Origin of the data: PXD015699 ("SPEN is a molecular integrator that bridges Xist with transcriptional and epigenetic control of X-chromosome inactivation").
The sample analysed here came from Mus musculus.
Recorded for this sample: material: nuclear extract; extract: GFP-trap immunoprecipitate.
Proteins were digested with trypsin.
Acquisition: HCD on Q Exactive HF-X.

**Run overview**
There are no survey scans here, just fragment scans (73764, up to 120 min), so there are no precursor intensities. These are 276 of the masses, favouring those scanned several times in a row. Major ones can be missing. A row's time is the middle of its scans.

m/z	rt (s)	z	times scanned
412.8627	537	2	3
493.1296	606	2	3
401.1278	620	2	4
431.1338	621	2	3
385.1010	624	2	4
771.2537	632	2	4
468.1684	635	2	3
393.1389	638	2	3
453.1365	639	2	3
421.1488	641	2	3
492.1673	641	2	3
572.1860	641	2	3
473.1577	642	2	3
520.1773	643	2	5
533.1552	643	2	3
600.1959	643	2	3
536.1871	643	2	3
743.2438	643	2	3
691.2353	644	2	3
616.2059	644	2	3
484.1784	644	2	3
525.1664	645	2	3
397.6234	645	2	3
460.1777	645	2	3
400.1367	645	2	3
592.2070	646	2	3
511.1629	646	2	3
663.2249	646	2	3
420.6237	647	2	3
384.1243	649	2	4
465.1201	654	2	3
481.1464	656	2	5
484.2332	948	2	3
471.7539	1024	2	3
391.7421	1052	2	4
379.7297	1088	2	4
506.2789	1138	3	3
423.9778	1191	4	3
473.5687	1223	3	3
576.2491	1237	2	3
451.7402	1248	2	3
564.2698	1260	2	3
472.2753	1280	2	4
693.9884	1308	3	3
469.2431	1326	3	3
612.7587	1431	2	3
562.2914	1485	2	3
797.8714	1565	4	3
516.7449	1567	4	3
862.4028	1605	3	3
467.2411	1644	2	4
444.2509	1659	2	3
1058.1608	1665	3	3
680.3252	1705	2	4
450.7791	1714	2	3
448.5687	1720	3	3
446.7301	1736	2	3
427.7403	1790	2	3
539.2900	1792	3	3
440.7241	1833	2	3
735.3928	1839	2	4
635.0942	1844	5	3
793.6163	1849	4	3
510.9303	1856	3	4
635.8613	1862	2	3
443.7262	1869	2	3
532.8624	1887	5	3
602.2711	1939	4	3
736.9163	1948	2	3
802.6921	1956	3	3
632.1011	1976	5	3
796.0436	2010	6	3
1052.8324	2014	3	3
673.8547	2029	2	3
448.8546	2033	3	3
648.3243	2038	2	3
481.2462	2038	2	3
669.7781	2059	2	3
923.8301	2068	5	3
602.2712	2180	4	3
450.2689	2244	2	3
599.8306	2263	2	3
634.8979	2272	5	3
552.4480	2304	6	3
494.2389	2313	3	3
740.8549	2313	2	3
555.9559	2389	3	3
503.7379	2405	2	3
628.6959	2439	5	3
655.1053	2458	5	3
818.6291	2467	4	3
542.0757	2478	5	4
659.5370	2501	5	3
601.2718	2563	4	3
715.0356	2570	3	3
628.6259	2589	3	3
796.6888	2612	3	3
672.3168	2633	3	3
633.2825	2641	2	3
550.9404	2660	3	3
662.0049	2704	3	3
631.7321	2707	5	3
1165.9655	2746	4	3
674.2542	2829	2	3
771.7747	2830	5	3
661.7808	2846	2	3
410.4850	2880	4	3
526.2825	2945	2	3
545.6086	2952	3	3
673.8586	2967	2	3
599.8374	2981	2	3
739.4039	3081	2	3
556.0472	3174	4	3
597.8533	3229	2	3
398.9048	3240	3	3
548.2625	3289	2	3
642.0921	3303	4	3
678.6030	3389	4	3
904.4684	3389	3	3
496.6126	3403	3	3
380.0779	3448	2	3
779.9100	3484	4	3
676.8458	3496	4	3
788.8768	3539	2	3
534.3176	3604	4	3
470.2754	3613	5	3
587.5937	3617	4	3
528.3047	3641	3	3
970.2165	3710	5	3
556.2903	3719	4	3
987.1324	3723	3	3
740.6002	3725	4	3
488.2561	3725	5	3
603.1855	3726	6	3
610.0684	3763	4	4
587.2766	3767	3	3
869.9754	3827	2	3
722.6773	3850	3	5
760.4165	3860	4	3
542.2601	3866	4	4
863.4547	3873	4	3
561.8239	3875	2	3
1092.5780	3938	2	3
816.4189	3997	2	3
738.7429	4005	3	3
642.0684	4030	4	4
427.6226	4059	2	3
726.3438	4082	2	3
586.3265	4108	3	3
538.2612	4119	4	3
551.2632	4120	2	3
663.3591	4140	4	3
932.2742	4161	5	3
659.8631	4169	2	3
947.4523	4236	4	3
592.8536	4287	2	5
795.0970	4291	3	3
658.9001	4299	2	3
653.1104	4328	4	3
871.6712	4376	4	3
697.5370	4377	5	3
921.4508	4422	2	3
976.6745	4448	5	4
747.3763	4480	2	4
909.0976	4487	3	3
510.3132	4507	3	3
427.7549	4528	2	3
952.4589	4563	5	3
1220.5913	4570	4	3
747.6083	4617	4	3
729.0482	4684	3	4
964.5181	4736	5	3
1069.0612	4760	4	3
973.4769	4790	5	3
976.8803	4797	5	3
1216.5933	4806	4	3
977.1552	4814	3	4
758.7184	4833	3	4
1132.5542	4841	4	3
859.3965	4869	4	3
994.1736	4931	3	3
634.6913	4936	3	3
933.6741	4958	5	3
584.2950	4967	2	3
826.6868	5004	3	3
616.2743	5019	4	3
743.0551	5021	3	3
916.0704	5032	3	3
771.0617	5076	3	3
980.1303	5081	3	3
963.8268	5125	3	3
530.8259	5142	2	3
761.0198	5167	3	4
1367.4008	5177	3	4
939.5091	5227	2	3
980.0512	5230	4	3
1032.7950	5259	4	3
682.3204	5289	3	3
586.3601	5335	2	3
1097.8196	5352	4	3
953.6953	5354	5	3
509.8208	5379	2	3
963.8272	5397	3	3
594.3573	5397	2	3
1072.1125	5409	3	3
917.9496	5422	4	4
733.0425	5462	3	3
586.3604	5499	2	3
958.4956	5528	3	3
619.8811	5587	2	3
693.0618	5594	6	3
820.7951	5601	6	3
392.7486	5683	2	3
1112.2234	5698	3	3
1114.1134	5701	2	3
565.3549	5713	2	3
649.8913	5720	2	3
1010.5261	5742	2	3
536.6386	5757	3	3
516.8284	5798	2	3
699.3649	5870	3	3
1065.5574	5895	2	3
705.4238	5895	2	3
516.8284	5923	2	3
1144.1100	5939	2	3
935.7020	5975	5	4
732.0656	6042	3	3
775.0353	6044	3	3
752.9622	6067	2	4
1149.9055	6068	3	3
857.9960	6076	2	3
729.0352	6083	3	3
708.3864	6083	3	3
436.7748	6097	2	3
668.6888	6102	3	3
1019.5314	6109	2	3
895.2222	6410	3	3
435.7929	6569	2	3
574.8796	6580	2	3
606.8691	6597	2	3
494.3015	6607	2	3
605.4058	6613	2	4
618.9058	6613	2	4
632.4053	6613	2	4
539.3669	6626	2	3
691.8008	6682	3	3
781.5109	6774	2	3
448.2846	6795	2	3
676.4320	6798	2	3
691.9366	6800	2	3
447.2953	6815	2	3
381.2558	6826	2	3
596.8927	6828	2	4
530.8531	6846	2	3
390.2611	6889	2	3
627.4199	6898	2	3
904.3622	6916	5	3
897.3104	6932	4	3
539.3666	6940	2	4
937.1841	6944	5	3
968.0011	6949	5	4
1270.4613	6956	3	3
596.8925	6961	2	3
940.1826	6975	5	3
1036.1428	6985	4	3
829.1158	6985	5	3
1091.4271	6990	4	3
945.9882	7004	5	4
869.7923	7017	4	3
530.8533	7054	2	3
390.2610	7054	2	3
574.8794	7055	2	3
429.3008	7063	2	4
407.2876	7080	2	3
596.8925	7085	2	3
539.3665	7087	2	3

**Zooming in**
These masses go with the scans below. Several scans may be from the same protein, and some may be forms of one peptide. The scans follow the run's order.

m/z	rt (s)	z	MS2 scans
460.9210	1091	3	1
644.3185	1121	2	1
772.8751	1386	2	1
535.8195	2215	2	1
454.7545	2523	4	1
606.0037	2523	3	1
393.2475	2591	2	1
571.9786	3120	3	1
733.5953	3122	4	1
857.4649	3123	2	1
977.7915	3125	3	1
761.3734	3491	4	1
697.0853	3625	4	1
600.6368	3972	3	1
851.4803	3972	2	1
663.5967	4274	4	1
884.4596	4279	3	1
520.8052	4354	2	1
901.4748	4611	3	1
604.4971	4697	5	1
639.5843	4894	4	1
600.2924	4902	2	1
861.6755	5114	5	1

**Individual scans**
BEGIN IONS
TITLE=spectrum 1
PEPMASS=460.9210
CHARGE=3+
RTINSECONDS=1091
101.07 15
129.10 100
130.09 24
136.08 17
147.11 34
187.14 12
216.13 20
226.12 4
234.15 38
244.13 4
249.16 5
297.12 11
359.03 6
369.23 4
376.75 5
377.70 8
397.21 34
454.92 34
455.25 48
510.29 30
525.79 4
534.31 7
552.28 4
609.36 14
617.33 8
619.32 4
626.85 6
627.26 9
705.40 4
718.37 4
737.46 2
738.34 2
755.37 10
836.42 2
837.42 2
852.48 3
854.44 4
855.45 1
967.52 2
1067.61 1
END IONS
Top hit: QGQSKDKVIYSK
Chance of being right: 0.99
Peak identities:
- a1, 101.07
- y1-H2O, 129.10
- y1-NH3, 130.09
- Y immonium, 136.08
- y1, 147.11
- y2-H2O, 216.13
- y2, 234.15
- int. KD, 244.13
- b3-NH3, 297.12
- y6²⁺, 369.23
- b7-H2O²⁺, 377.70
- y3, 397.21
- p-H2O³⁺, 454.92
- p-NH3³⁺, 455.25
- y4, 510.29
- y9-NH3²⁺, 525.79
- y9²⁺, 534.31
- y5, 609.36
- y11²⁺, 626.85
- y6, 737.46
- b7-NH3, 755.37
- y7, 852.48
- b8-NH3, 854.44
- b9-NH3, 967.52
- y9, 1067.61

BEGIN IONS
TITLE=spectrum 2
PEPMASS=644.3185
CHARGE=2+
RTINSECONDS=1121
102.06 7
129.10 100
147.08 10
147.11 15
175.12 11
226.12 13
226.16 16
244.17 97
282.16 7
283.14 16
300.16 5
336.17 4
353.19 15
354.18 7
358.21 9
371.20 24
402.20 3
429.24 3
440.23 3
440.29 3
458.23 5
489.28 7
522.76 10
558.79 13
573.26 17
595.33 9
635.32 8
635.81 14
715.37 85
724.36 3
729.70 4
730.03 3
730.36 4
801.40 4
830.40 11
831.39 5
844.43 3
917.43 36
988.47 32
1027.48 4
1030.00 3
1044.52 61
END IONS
Top hit: GNKASDPESGVAR
Chance of being right: 0.99
Peak identities:
- E immonium, 102.06
- y1, 175.12
- b3-H2O, 282.16
- b3-NH3, 283.14
- b3, 300.16
- b4-H2O, 353.19
- b4-NH3, 354.18
- b4, 371.20
- int. KASD, 402.20
- b5-H2O, 440.23
- b5, 458.23
- y5, 489.28
- y11²⁺, 558.79
- b6, 573.26
- p-H2O²⁺, 635.32
- p-NH3²⁺, 635.81
- y7, 715.37
- y8, 830.40
- y9, 917.43
- y10, 988.47

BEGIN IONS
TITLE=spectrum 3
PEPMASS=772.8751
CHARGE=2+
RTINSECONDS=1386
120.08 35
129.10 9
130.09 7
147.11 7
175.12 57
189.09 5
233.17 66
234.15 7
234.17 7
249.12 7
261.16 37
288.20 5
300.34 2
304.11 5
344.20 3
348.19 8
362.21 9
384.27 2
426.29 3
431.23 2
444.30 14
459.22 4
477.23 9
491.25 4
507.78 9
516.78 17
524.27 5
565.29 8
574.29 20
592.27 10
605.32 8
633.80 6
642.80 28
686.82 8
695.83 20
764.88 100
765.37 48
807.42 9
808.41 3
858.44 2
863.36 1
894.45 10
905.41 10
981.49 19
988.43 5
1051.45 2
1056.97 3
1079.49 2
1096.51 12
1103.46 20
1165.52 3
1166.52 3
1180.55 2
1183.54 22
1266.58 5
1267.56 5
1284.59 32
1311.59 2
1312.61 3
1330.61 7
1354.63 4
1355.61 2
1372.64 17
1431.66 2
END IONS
Top hit: LFTSDSSTTKENSK
Chance of being right: 0.99
Peak identities:
- F immonium, 120.08
- y1-H2O, 129.10
- y1-NH3, 130.09
- y1, 147.11
- int. TS, 189.09
- a2, 233.17
- y2, 234.15
- int. FT, 249.12
- b2, 261.16
- int. TSD, 304.11
- b3-H2O, 344.20
- y3, 348.19
- b3, 362.21
- b4-H2O, 431.23
- y4-H2O, 459.22
- y4, 477.23
- y9²⁺, 491.25
- y11²⁺, 592.27
- y5, 605.32
- y12-H2O²⁺, 633.80
- y12²⁺, 642.80
- y7, 807.42
- y8, 894.45
- y9, 981.49
- y10-NH3, 1079.49
- y10, 1096.51
- y11-NH3, 1166.52
- b11-NH3, 1180.55
- y11, 1183.54
- y12-H2O, 1266.58
- y12-NH3, 1267.56
- y12, 1284.59
- y13, 1431.66

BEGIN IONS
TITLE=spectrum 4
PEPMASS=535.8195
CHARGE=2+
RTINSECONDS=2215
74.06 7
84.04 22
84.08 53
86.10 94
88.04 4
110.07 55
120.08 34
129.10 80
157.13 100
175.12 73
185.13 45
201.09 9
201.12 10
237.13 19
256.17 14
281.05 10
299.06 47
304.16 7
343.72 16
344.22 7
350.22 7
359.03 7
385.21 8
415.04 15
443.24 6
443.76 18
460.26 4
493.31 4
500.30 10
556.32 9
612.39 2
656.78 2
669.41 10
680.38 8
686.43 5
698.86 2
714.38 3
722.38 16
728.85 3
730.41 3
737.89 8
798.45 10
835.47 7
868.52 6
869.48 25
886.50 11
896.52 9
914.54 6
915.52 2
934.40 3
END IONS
Top hit: AIAELIRER
Chance of being right: 0.99
Peak identities:
- E-H2O immonium, 84.04
- L/I immonium, 86.10
- a2, 157.13
- y1, 175.12
- b2, 185.13
- int. AE, 201.09
- b3, 256.17
- y2, 304.16
- y5²⁺, 343.72
- b4, 385.21
- y3-NH3, 443.24
- y7²⁺, 443.76
- y3, 460.26
- y8²⁺, 500.30
- y4-NH3, 556.32
- y5-NH3, 669.41
- y5, 686.43
- y6-NH3, 798.45
- a8, 868.52
- y7-NH3, 869.48
- y7, 886.50
- b8, 896.52

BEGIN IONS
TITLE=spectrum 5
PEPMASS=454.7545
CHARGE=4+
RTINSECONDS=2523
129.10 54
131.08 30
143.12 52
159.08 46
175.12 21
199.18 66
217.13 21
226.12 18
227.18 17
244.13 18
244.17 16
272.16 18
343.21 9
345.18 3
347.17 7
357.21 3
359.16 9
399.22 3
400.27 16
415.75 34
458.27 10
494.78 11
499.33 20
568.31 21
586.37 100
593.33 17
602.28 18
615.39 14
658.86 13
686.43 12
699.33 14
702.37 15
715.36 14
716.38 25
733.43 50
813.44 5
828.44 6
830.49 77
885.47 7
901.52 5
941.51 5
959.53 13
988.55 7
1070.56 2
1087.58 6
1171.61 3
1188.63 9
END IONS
Top hit: TGLIDKTQEPFSVRPK
Chance of being right: 0.99
Peak identities:
- y1-H2O, 129.10
- a2, 131.08
- b2, 159.08
- int. LI-CO, 199.18
- int. LI, 227.18
- int. DK, 244.13
- y2, 244.17
- b3, 272.16
- int. SVR, 343.21
- int. DKT, 345.18
- int. IDK, 357.21
- int. TQE, 359.16
- int. GLID, 399.22
- y3, 400.27
- y7²⁺, 415.75
- y4, 499.33
- y5, 586.37
- y11²⁺, 658.86
- y12²⁺, 716.38
- y6, 733.43
- y7, 830.49
- y8-H2O, 941.51
- y8, 959.53
- y9-NH3, 1070.56
- y9, 1087.58
- y10-NH3, 1171.61
- y10, 1188.63

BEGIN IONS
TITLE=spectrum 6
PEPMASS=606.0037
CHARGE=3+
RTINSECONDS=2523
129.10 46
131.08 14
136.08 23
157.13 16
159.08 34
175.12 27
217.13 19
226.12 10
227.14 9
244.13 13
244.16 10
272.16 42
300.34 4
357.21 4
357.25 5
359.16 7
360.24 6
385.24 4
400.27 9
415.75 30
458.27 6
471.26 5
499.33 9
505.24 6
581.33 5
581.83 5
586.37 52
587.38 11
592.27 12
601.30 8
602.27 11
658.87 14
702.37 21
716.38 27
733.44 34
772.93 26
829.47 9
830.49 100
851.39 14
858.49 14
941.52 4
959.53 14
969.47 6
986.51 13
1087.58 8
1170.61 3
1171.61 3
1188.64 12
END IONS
Same neutral mass as scan 5, in a different charge state and at about the same time. Recurring here: that scan's y6, y7, y7²⁺, y8, y9, y10, y11²⁺ and y12²⁺.
Top hit: TGLIDKTQEPFSVRPK
Chance of being right: 0.99
Peak identities:
- y1-H2O, 129.10
- a2, 131.08
- b2, 159.08
- y2-NH3, 227.14
- int. DK, 244.13
- y2, 244.16
- b3, 272.16
- a4, 357.25
- int. TQE, 359.16
- b4, 385.24
- y3, 400.27
- y7²⁺, 415.75
- y8-H2O²⁺, 471.26
- y4, 499.33
- y5, 586.37
- y11²⁺, 658.87
- y12²⁺, 716.38
- y6, 733.44
- y13²⁺, 772.93
- y14²⁺, 829.47
- y7, 830.49
- y8-H2O, 941.52
- y8, 959.53
- b9, 986.51
- y9, 1087.58
- y10-NH3, 1171.61
- y10, 1188.64

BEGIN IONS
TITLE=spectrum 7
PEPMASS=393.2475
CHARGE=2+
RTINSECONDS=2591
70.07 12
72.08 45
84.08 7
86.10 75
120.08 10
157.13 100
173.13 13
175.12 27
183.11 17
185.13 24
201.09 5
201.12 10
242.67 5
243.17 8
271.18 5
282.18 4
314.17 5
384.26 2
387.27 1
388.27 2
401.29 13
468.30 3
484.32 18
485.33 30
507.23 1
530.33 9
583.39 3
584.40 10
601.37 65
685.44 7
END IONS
Against scan 4, the neutral mass is about 285.14 Da lighter. The peaks in common include that scan's b2 and y1. Moved by the same mass: scan 4's y5 to 401.29 (y3 here), y7 to 601.37 (y5 here).
Top hit: AIAELIR
Chance of being right: 0.75
Peak identities:
- L/I immonium, 86.10
- a2, 157.13
- y1, 175.12
- b2, 185.13
- int. AE, 201.09
- y2-NH3, 271.18
- int. IAE, 314.17
- y3-NH3, 384.26
- y3, 401.29
- y4, 530.33
- y5, 601.37

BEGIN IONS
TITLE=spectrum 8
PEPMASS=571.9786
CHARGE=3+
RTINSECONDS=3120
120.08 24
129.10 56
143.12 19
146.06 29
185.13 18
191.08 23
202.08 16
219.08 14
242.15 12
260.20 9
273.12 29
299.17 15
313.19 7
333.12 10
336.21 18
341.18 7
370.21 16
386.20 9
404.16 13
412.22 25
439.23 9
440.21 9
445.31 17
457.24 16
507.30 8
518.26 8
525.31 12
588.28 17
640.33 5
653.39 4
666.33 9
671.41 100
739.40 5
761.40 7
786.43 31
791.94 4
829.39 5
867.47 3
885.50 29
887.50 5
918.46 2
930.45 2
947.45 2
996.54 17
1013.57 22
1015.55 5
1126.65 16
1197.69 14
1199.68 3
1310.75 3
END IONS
Top hit: MSNALAIQVDPEGKIK
Chance of being right: 0.99
Peak identities:
- y1-H2O, 129.10
- int. AL, 185.13
- a2, 191.08
- int. SN, 202.08
- b2, 219.08
- int. IQ, 242.15
- y2, 260.20
- int. SNA, 273.12
- int. NAL, 299.17
- int. AIQ, 313.19
- b3, 333.12
- y6²⁺, 336.21
- int. NALA, 370.21
- int. SNAL, 386.20
- b4, 404.16
- int. PEGK, 412.22
- int. QVDP, 440.21
- y4, 445.31
- int. PEGKI, 525.31
- b6, 588.28
- y6, 671.41
- y7, 786.43
- y15²⁺, 791.94
- y8, 885.50
- y9-NH3, 996.54
- y9, 1013.57
- y10, 1126.65
- y11, 1197.69

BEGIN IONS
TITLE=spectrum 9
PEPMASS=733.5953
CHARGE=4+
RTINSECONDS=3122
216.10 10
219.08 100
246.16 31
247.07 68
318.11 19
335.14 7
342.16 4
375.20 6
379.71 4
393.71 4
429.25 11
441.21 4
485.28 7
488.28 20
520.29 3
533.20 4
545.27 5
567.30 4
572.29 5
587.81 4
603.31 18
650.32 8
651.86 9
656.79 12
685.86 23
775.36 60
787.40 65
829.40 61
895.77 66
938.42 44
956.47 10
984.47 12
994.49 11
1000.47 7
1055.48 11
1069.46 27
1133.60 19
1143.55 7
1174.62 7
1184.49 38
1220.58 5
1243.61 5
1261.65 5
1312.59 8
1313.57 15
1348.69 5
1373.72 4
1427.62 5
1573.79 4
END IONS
Top hit: DMAQSIYRPSKNLDKDMYGDDLEAR
Chance of being right: 0.99
Peak identities:
- int. QS, 216.10
- a2, 219.08
- y2, 246.16
- b2, 247.07
- b3, 318.11
- y3, 375.20
- y4, 488.28
- int. SIYR, 520.29
- b5, 533.20
- y5, 603.31
- y11²⁺, 656.79
- y7, 775.36
- y21³⁺, 829.40
- y23³⁺, 895.77
- y8, 938.42
- y9, 1069.46
- y19²⁺, 1143.55
- y10, 1184.49
- y21²⁺, 1243.61
- y11, 1312.59
- y12, 1427.62

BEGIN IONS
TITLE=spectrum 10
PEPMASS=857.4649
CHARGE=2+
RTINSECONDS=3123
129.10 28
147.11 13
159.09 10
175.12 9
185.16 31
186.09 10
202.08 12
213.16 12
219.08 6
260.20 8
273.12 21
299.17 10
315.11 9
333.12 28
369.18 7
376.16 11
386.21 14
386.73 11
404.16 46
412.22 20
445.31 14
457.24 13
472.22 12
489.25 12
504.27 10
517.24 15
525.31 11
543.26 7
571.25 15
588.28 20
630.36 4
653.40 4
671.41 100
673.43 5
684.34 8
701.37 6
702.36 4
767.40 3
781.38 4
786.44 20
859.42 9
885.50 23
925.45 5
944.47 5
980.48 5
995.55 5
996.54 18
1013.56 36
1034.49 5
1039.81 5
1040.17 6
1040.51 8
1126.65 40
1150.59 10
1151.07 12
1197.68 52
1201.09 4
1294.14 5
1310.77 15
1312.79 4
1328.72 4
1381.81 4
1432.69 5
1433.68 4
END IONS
The same neutral mass as scan 8, at another charge and at about the same time. Recurring here: that scan's y2, y4, y6, y7, y8, y9, y10 and y11.
Top hit: MSNALAIQVDPEGKIK
Chance of being right: 0.99
Peak identities:
- y1-H2O, 129.10
- y1, 147.11
- int. NA, 186.09
- int. SN, 202.08
- b2, 219.08
- y2, 260.20
- int. SNA, 273.12
- int. NAL, 299.17
- b3-H2O, 315.11
- b3, 333.12
- a4, 376.16
- int. SNAL, 386.21
- b4, 404.16
- int. PEGK, 412.22
- y4, 445.31
- a5, 489.25
- b5, 517.24
- int. PEGKI, 525.31
- b6-NH3, 571.25
- b6, 588.28
- y6-H2O, 653.40
- y6, 671.41
- b7-NH3, 684.34
- b7, 701.37
- y7, 786.44
- y8, 885.50
- y9-H2O, 995.55
- y9-NH3, 996.54
- y9, 1013.56
- y10, 1126.65
- y11, 1197.68
- y12, 1310.77
- y13, 1381.81

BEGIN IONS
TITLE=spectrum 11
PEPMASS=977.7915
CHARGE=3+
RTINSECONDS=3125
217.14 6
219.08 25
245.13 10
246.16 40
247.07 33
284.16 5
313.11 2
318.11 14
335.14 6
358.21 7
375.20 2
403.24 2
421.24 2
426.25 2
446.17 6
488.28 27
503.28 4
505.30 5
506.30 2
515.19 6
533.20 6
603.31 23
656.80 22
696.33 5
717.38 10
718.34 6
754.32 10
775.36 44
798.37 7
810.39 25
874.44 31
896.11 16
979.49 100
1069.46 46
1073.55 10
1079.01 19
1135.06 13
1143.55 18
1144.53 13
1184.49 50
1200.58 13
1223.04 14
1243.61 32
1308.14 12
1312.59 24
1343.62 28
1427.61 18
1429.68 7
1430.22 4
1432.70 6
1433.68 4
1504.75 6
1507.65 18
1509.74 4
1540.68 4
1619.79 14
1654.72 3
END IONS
Same neutral mass as scan 9, at another charge and at about the same time. Recurring here: that scan's y7, y9, y10, y11, y11²⁺, y12, y19²⁺ and y21²⁺.
Top hit: DMAQSIYRPSKNLDKDMYGDDLEAR
Chance of being right: 0.99
Peak identities:
- a2, 219.08
- y2, 246.16
- b2, 247.07
- b3, 318.11
- y3, 375.20
- b4, 446.17
- y4, 488.28
- b5-H2O, 515.19
- b5, 533.20
- y5, 603.31
- y11²⁺, 656.80
- y6, 718.34
- y7, 775.36
- b14²⁺, 810.39
- b15²⁺, 874.44
- y9, 1069.46
- b18²⁺, 1079.01
- y19²⁺, 1143.55
- y10, 1184.49
- y21²⁺, 1243.61
- y11, 1312.59
- b23²⁺, 1343.62
- y12, 1427.61
- b13, 1504.75
- b14, 1619.79

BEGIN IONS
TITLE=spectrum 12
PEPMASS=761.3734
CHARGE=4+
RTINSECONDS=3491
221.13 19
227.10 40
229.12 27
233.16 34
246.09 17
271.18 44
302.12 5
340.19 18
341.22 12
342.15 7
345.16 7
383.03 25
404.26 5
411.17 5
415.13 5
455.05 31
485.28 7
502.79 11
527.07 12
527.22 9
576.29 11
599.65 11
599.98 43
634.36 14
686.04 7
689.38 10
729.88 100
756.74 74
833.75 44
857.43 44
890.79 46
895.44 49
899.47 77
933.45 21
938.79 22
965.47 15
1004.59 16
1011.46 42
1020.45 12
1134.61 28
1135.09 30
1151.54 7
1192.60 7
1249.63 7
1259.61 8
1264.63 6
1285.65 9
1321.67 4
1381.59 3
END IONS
Top hit: EVMNADDPDLQRPDEEAIKEITEKTR
Chance of being right: 0.90
Peak identities:
- b2, 229.12
- b3-H2O, 342.15
- int. VMN, 345.16
- y3, 404.26
- y8²⁺, 502.79
- b5-H2O, 527.22
- y5, 634.36
- y17³⁺, 686.04
- y19³⁺, 756.74
- y15-NH3²⁺, 899.47
- y24³⁺, 938.79
- y8, 1004.59
- b18-NH3²⁺, 1011.46
- y19²⁺, 1134.61
- y21²⁺, 1249.63

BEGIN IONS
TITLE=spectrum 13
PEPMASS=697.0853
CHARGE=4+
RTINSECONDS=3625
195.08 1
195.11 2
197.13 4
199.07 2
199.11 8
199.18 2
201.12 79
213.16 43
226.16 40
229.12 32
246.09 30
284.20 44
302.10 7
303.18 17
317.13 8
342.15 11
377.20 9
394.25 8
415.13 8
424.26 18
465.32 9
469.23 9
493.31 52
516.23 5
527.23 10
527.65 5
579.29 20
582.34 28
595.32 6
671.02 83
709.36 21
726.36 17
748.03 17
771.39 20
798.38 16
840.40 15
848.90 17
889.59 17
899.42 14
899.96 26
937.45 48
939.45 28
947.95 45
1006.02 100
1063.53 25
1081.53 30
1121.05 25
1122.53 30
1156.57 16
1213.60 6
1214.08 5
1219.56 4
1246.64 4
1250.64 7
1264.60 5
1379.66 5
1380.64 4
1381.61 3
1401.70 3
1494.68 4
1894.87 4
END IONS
Relative to scan 12, the neutral mass is about 257.15 Da lighter. Recurring here: that scan's b2. Shifted by that mass, divided by the ion's charge: scan 12's y5 to 377.20 (y3 here), y19²⁺ to 1006.02 (y17²⁺ here), y19³⁺ to 671.02 (y17³⁺ here), y21²⁺ to 1121.05 (y19²⁺ here).
Top hit: EVMNADDPDLQRPDEEAIKEITEK
Chance of being right: 0.90
Peak identities:
- a2, 201.12
- b2, 229.12
- int. ADD, 302.10
- int. MNA, 317.13
- b3-H2O, 342.15
- y3, 377.20
- b5-H2O, 527.23
- y10²⁺, 595.32
- y17³⁺, 671.02
- y18³⁺, 709.36
- y20³⁺, 771.39
- y17²⁺, 1006.02
- y18²⁺, 1063.53
- y19²⁺, 1121.05
- y20²⁺, 1156.57
- y21²⁺, 1213.60
- y12, 1401.70
Another precursor seems to contribute: LVAIPKPAVPTTTDEKANPNFFEQR, 4+, precursor 696.62. Ions: b2 213.16, b3 284.20, y2 303.18, y4 579.29, y5 726.36, y6 840.40, b9 889.59, y7 937.45, y9 1122.53, y10 1250.64

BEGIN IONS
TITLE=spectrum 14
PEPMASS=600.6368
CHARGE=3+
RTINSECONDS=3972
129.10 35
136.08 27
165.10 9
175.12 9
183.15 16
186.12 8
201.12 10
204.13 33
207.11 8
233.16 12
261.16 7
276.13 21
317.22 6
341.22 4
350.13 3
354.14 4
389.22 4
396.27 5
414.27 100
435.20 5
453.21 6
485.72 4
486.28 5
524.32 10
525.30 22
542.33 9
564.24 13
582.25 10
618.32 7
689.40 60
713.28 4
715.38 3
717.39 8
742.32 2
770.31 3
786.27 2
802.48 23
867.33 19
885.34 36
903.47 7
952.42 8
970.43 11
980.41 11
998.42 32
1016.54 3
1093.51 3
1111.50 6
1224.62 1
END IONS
Top hit: EVSHEMDGLIFQPIGK
Chance of being right: 0.98
Peak identities:
- y1-H2O, 129.10
- y2-H2O, 186.12
- a2, 201.12
- y2, 204.13
- int. IF-CO, 233.16
- int. IF, 261.16
- int. FQ, 276.13
- y3, 317.22
- int. SHE, 354.14
- int. IFQ, 389.22
- y4, 414.27
- b4-H2O, 435.20
- b4, 453.21
- y5-NH3, 525.30
- y5, 542.33
- b5-H2O, 564.24
- b5, 582.25
- y6, 689.40
- y7, 802.48
- b8-H2O, 867.33
- b8, 885.34
- a9, 970.43
- b9-H2O, 980.41
- b9, 998.42
- b10-H2O, 1093.51
- b10, 1111.50

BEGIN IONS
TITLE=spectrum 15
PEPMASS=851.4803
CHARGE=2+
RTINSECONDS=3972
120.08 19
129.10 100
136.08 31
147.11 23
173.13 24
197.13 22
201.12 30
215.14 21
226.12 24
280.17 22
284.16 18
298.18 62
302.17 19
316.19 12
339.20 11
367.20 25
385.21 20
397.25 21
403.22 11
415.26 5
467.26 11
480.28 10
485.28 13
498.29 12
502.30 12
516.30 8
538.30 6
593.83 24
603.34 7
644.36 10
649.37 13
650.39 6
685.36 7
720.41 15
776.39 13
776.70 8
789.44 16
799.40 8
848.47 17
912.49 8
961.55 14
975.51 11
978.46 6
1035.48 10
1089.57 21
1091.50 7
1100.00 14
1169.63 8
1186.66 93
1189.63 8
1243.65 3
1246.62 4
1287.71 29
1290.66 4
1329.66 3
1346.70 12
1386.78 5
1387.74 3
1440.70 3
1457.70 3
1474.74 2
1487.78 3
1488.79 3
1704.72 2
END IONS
Top hit: ITTVTPQIQAFNLQK
Chance of being right: 0.99
Peak identities:
- F immonium, 120.08
- y1-H2O, 129.10
- y1, 147.11
- int. TV-CO, 173.13
- b2-H2O, 197.13
- int. TV, 201.12
- b2, 215.14
- int. PQ, 226.12
- int. TTV-H2O, 284.16
- b3-H2O, 298.18
- int. TTV, 302.17
- b3, 316.19
- int. PQI, 339.20
- b4-H2O, 397.25
- int. TTVT, 403.22
- b4, 415.26
- int. PQIQ, 467.26
- y4-NH3, 485.28
- b5-H2O, 498.29
- y4, 502.30
- b5, 516.30
- int. PQIQA, 538.30
- y10²⁺, 593.83
- y11²⁺, 644.36
- y5, 649.37
- y6, 720.41
- y7, 848.47
- y8, 961.55
- y10-NH3, 1169.63
- y10, 1186.66
- y11, 1287.71
- y12, 1386.78

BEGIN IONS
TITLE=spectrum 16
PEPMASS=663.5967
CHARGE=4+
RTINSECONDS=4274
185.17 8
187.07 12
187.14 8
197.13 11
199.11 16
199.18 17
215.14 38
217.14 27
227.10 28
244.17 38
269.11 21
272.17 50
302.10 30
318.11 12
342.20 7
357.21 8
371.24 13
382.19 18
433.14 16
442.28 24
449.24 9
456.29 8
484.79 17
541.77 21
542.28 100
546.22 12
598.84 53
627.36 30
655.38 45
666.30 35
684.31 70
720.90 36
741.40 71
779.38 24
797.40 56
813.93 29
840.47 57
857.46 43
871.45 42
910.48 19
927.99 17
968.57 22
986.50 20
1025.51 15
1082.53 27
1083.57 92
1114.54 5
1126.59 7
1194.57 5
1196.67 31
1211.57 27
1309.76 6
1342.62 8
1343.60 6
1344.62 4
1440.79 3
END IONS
Top hit: MHLSNTLLDGEMIIDKVNGQAVPR
Chance of being right: 0.99
Peak identities:
- int. GE, 187.07
- int. TL-CO, 187.14
- int. VP, 197.13
- int. TL, 215.14
- b2, 269.11
- y2, 272.17
- int. DGE, 302.10
- int. GEM, 318.11
- int. LLD, 342.20
- int. IDK, 357.21
- y3, 371.24
- b3, 382.19
- int. DGEM, 433.14
- y4, 442.28
- y9²⁺, 484.79
- b10²⁺, 541.77
- y11²⁺, 598.84
- y6, 627.36
- y12²⁺, 655.38
- b6-H2O, 666.30
- b6, 684.31
- y13²⁺, 720.90
- y7, 741.40
- b7-H2O, 779.38
- b7, 797.40
- y15²⁺, 813.93
- y8, 840.47
- y16²⁺, 871.45
- b8, 910.48
- y17²⁺, 927.99
- y9, 968.57
- b9, 1025.51
- b10, 1082.53
- y21-H2O²⁺, 1126.59
- y11, 1196.67
- b11, 1211.57
- y12, 1309.76
- b12, 1342.62
- y13, 1440.79

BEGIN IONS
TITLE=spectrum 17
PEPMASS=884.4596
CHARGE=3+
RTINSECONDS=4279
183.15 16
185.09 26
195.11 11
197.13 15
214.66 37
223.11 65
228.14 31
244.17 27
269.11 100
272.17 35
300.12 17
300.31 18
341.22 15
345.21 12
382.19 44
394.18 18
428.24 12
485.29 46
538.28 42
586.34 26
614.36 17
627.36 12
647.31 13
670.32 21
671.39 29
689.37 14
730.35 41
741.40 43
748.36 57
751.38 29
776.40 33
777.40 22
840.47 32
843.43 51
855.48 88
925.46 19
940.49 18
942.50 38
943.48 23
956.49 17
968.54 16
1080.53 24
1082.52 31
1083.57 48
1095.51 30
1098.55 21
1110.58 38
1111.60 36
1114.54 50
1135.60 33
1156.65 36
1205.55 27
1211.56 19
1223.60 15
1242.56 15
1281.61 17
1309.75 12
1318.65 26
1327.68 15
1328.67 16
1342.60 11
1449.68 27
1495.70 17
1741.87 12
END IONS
Same neutral mass as scan 16, at another charge and at about the same time. The peaks in common include that scan's b10, b11, b12, y2, y6, y7, y8 and y12.
Top hit: MHLSNTLLDGEMIIDKVNGQAVPR
Chance of being right: 0.90
Peak identities:
- b2, 269.11
- y2, 272.17
- b3, 382.19
- y6, 627.36
- y7, 741.40
- y8, 840.47
- b10, 1082.52
- y10, 1083.57
- y21²⁺, 1135.60
- b11, 1211.56
- y12, 1309.75
- b12, 1342.60
- y16, 1741.87

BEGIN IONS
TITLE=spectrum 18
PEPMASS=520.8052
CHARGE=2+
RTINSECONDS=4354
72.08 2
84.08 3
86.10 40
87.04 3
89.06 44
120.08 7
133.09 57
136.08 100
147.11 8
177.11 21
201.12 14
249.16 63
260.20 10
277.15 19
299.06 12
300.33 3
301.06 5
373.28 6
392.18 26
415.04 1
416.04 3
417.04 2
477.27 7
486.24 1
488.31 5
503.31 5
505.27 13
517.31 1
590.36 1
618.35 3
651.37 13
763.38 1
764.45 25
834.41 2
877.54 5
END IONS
Top hit: YLIYDIIK
Chance of being right: 0.99
Peak identities:
- K-NH3 immonium, 84.08
- L/I immonium, 86.10
- Y immonium, 136.08
- y1, 147.11
- a2, 249.16
- y2, 260.20
- b2, 277.15
- y3, 373.28
- int. IYD, 392.18
- y4, 488.31
- int. LIYD, 505.27
- y5, 651.37
- y6, 764.45
- y7, 877.54

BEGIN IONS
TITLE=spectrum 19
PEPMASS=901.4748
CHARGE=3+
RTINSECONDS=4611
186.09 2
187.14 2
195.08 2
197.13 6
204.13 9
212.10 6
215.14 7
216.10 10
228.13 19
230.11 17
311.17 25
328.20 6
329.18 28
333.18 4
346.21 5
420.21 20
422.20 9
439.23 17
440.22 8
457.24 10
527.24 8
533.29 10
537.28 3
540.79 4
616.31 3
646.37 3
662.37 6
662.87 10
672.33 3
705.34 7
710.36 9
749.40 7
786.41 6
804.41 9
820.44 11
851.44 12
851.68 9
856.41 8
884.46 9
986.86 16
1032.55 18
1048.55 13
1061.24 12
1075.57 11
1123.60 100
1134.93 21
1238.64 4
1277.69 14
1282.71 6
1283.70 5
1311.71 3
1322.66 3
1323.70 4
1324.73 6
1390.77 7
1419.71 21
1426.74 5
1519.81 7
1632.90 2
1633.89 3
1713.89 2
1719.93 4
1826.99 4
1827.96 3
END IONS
Top hit: GGLTQPSINDSLEITKLDSSIISEGK
Chance of being right: 0.99
Peak identities:
- int. LT-CO, 187.14
- int. LT-H2O, 197.13
- y2, 204.13
- int. TQ-H2O, 212.10
- int. LT, 215.14
- b3, 228.13
- int. TQ, 230.11
- b4-H2O, 311.17
- b4, 329.18
- y3, 333.18
- y4, 420.21
- b5-H2O, 439.23
- b5-NH3, 440.22
- b5, 457.24
- int. PSIND, 527.24
- y5, 533.29
- y6, 646.37
- y8, 820.44
- y10, 1048.55
- y21²⁺, 1123.60
- y12, 1277.69
- y13, 1390.77
- y14, 1519.81
- y15, 1632.90
- y16, 1719.93

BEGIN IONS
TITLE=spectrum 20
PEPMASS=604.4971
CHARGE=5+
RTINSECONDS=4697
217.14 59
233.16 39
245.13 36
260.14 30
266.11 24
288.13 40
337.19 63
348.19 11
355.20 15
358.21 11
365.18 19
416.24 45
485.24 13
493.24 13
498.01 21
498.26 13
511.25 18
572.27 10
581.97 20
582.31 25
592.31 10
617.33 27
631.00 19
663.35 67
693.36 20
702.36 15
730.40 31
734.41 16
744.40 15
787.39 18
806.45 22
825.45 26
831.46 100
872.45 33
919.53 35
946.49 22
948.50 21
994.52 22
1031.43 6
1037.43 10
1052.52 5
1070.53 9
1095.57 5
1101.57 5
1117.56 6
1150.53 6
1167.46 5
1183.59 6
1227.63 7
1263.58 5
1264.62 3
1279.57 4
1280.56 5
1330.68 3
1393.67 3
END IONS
Top hit: EGPVQFEEDPFGLDKFLEEAKQHGGSK
Chance of being right: 0.90
Peak identities:
- b3-H2O, 266.11
- y4, 348.19
- b4-H2O, 365.18
- b5-H2O, 493.24
- b5, 511.25
- y16³⁺, 581.97
- y16³⁺ iso1, 582.31
- y11²⁺, 592.31
- y17³⁺, 631.00
- y18³⁺, 663.35
- y14²⁺, 787.39
- y16²⁺, 872.45
- y18²⁺, 994.52
- b9, 1031.43
- y10-H2O, 1052.52
- y10, 1070.53
- y12, 1330.68

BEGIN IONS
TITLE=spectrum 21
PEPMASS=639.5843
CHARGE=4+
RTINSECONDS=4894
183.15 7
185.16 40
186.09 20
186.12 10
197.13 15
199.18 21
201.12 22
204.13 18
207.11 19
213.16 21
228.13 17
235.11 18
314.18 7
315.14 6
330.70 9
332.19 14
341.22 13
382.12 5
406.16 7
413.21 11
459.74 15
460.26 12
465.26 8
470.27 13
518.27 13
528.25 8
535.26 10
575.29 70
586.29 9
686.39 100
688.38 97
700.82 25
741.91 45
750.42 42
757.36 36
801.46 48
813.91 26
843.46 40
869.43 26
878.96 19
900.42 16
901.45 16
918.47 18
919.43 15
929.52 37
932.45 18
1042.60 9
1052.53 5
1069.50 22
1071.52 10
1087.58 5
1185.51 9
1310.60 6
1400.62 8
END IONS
Top hit: FRVGDIIQIISKDDHNWWQGK
Chance of being right: 0.99
Peak identities:
- y2-H2O, 186.12
- y2, 204.13
- y3-H2O, 314.18
- y3, 332.19
- b4, 460.26
- b8²⁺, 465.26
- y4, 518.27
- b5, 575.29
- b6, 688.38
- y11²⁺, 700.82
- y12²⁺, 757.36
- b7, 801.46
- y13²⁺, 813.91
- y14-NH3²⁺, 869.43
- b8, 929.52
- b9, 1042.60
- y9, 1185.51
- y11, 1400.62

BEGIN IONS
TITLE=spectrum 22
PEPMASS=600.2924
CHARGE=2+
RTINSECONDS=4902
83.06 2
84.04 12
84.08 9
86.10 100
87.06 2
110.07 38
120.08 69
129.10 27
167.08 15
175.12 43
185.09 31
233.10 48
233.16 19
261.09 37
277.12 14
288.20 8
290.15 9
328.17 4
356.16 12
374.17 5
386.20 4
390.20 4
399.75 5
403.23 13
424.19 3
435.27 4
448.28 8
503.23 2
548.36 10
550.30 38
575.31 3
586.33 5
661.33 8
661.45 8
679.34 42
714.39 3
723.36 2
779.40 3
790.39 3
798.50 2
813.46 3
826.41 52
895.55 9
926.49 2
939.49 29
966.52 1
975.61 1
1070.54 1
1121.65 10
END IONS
Top hit: EMLFEFIDR
Chance of being right: 0.99
Peak identities:
- E-H2O immonium, 84.04
- L/I immonium, 86.10
- F immonium, 120.08
- y1, 175.12
- a2, 233.10
- b2, 261.09
- int. FE, 277.12
- y2, 290.15
- b3-H2O, 356.16
- b3, 374.17
- y3-NH3, 386.20
- int. LFE, 390.20
- y3, 403.23
- int. FEF, 424.19
- b4-H2O, 503.23
- y4, 550.30
- y5-H2O, 661.33
- y5, 679.34
- y6, 826.41
- y7, 939.49
- y8, 1070.54
Another precursor seems to contribute: LGVQQSLGWVHYMIHEPEPHILLFR, 5+, precursor 600.72. Ions: y3 435.27, y4 548.36, y6 798.50, y7 895.55, y9 1121.65

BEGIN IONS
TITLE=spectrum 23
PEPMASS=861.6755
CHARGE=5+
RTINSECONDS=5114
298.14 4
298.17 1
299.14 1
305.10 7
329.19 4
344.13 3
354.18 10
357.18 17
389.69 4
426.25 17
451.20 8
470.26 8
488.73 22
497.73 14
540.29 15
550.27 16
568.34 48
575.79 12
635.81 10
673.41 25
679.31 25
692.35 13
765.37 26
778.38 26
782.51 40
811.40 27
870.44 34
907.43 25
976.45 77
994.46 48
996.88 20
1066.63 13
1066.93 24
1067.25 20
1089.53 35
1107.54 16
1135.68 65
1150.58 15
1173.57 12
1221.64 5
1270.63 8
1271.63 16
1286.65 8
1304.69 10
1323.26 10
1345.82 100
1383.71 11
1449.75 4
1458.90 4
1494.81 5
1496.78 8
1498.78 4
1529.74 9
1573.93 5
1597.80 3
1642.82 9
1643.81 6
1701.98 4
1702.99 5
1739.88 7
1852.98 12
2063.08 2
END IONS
Top hit: none found

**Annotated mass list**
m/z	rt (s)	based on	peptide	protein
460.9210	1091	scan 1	QGQSKDKVIYSK	Snw1
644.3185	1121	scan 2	GNKASDPESGVAR	Ddx56
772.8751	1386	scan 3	LFTSDSSTTKENSK	Cdc27
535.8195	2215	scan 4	AIAELIRER	Ccdc12
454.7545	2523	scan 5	TGLIDKTQEPFSVRPK	Rngtt
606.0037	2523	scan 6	TGLIDKTQEPFSVRPK	Rngtt
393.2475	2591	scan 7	AIAELIR (uncertain)	Ccdc12 (or a close relative), if the peptide is right
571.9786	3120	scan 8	MSNALAIQVDPEGKIK	Snw1
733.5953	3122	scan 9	DMAQSIYRPSKNLDKDMYGDDLEAR	Snw1
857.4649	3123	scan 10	MSNALAIQVDPEGKIK	Snw1
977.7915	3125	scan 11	DMAQSIYRPSKNLDKDMYGDDLEAR	Snw1
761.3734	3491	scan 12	EVMNADDPDLQRPDEEAIKEITEKTR	Snw1
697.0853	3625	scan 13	EVMNADDPDLQRPDEEAIKEITEK	Snw1
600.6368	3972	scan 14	EVSHEMDGLIFQPIGK	Rngtt
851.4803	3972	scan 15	ITTVTPQIQAFNLQK	Cdc27
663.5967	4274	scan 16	MHLSNTLLDGEMIIDKVNGQAVPR	Rngtt
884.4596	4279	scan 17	MHLSNTLLDGEMIIDKVNGQAVPR	Rngtt
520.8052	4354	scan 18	YLIYDIIK	Rngtt
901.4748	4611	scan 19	GGLTQPSINDSLEITKLDSSIISEGK	Cdc27
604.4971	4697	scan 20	EGPVQFEEDPFGLDKFLEEAKQHGGSK	Snw1
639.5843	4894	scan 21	FRVGDIIQIISKDDHNWWQGK	Cask
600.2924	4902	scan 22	EMLFEFIDR	Rngtt
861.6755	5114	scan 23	unlabelled	-

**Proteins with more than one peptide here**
- Scans 1, 8, 9, 10, 11, 12, 13 and 20: 6 peptides of SNW domain-containing protein 1 (Snw1, Q9CSN1). These scans cover residues 82-97, 104-115, 123-148, 442-466 and 489-515 of its 536 residues.
- Scans 3, 15 and 19: 3 peptides of Cell division cycle protein 27 homolog (Cdc27, A2A6Q5). These scans cover residues 382-395 and 417-457 of its 825 residues.
- Scans 5, 6, 14, 16, 17, 18 and 22: 5 peptides of mRNA-capping enzyme (Rngtt, O55236). These scans cover residues 335-366, 398-413, 432-447 and 556-564 of its 597 residues.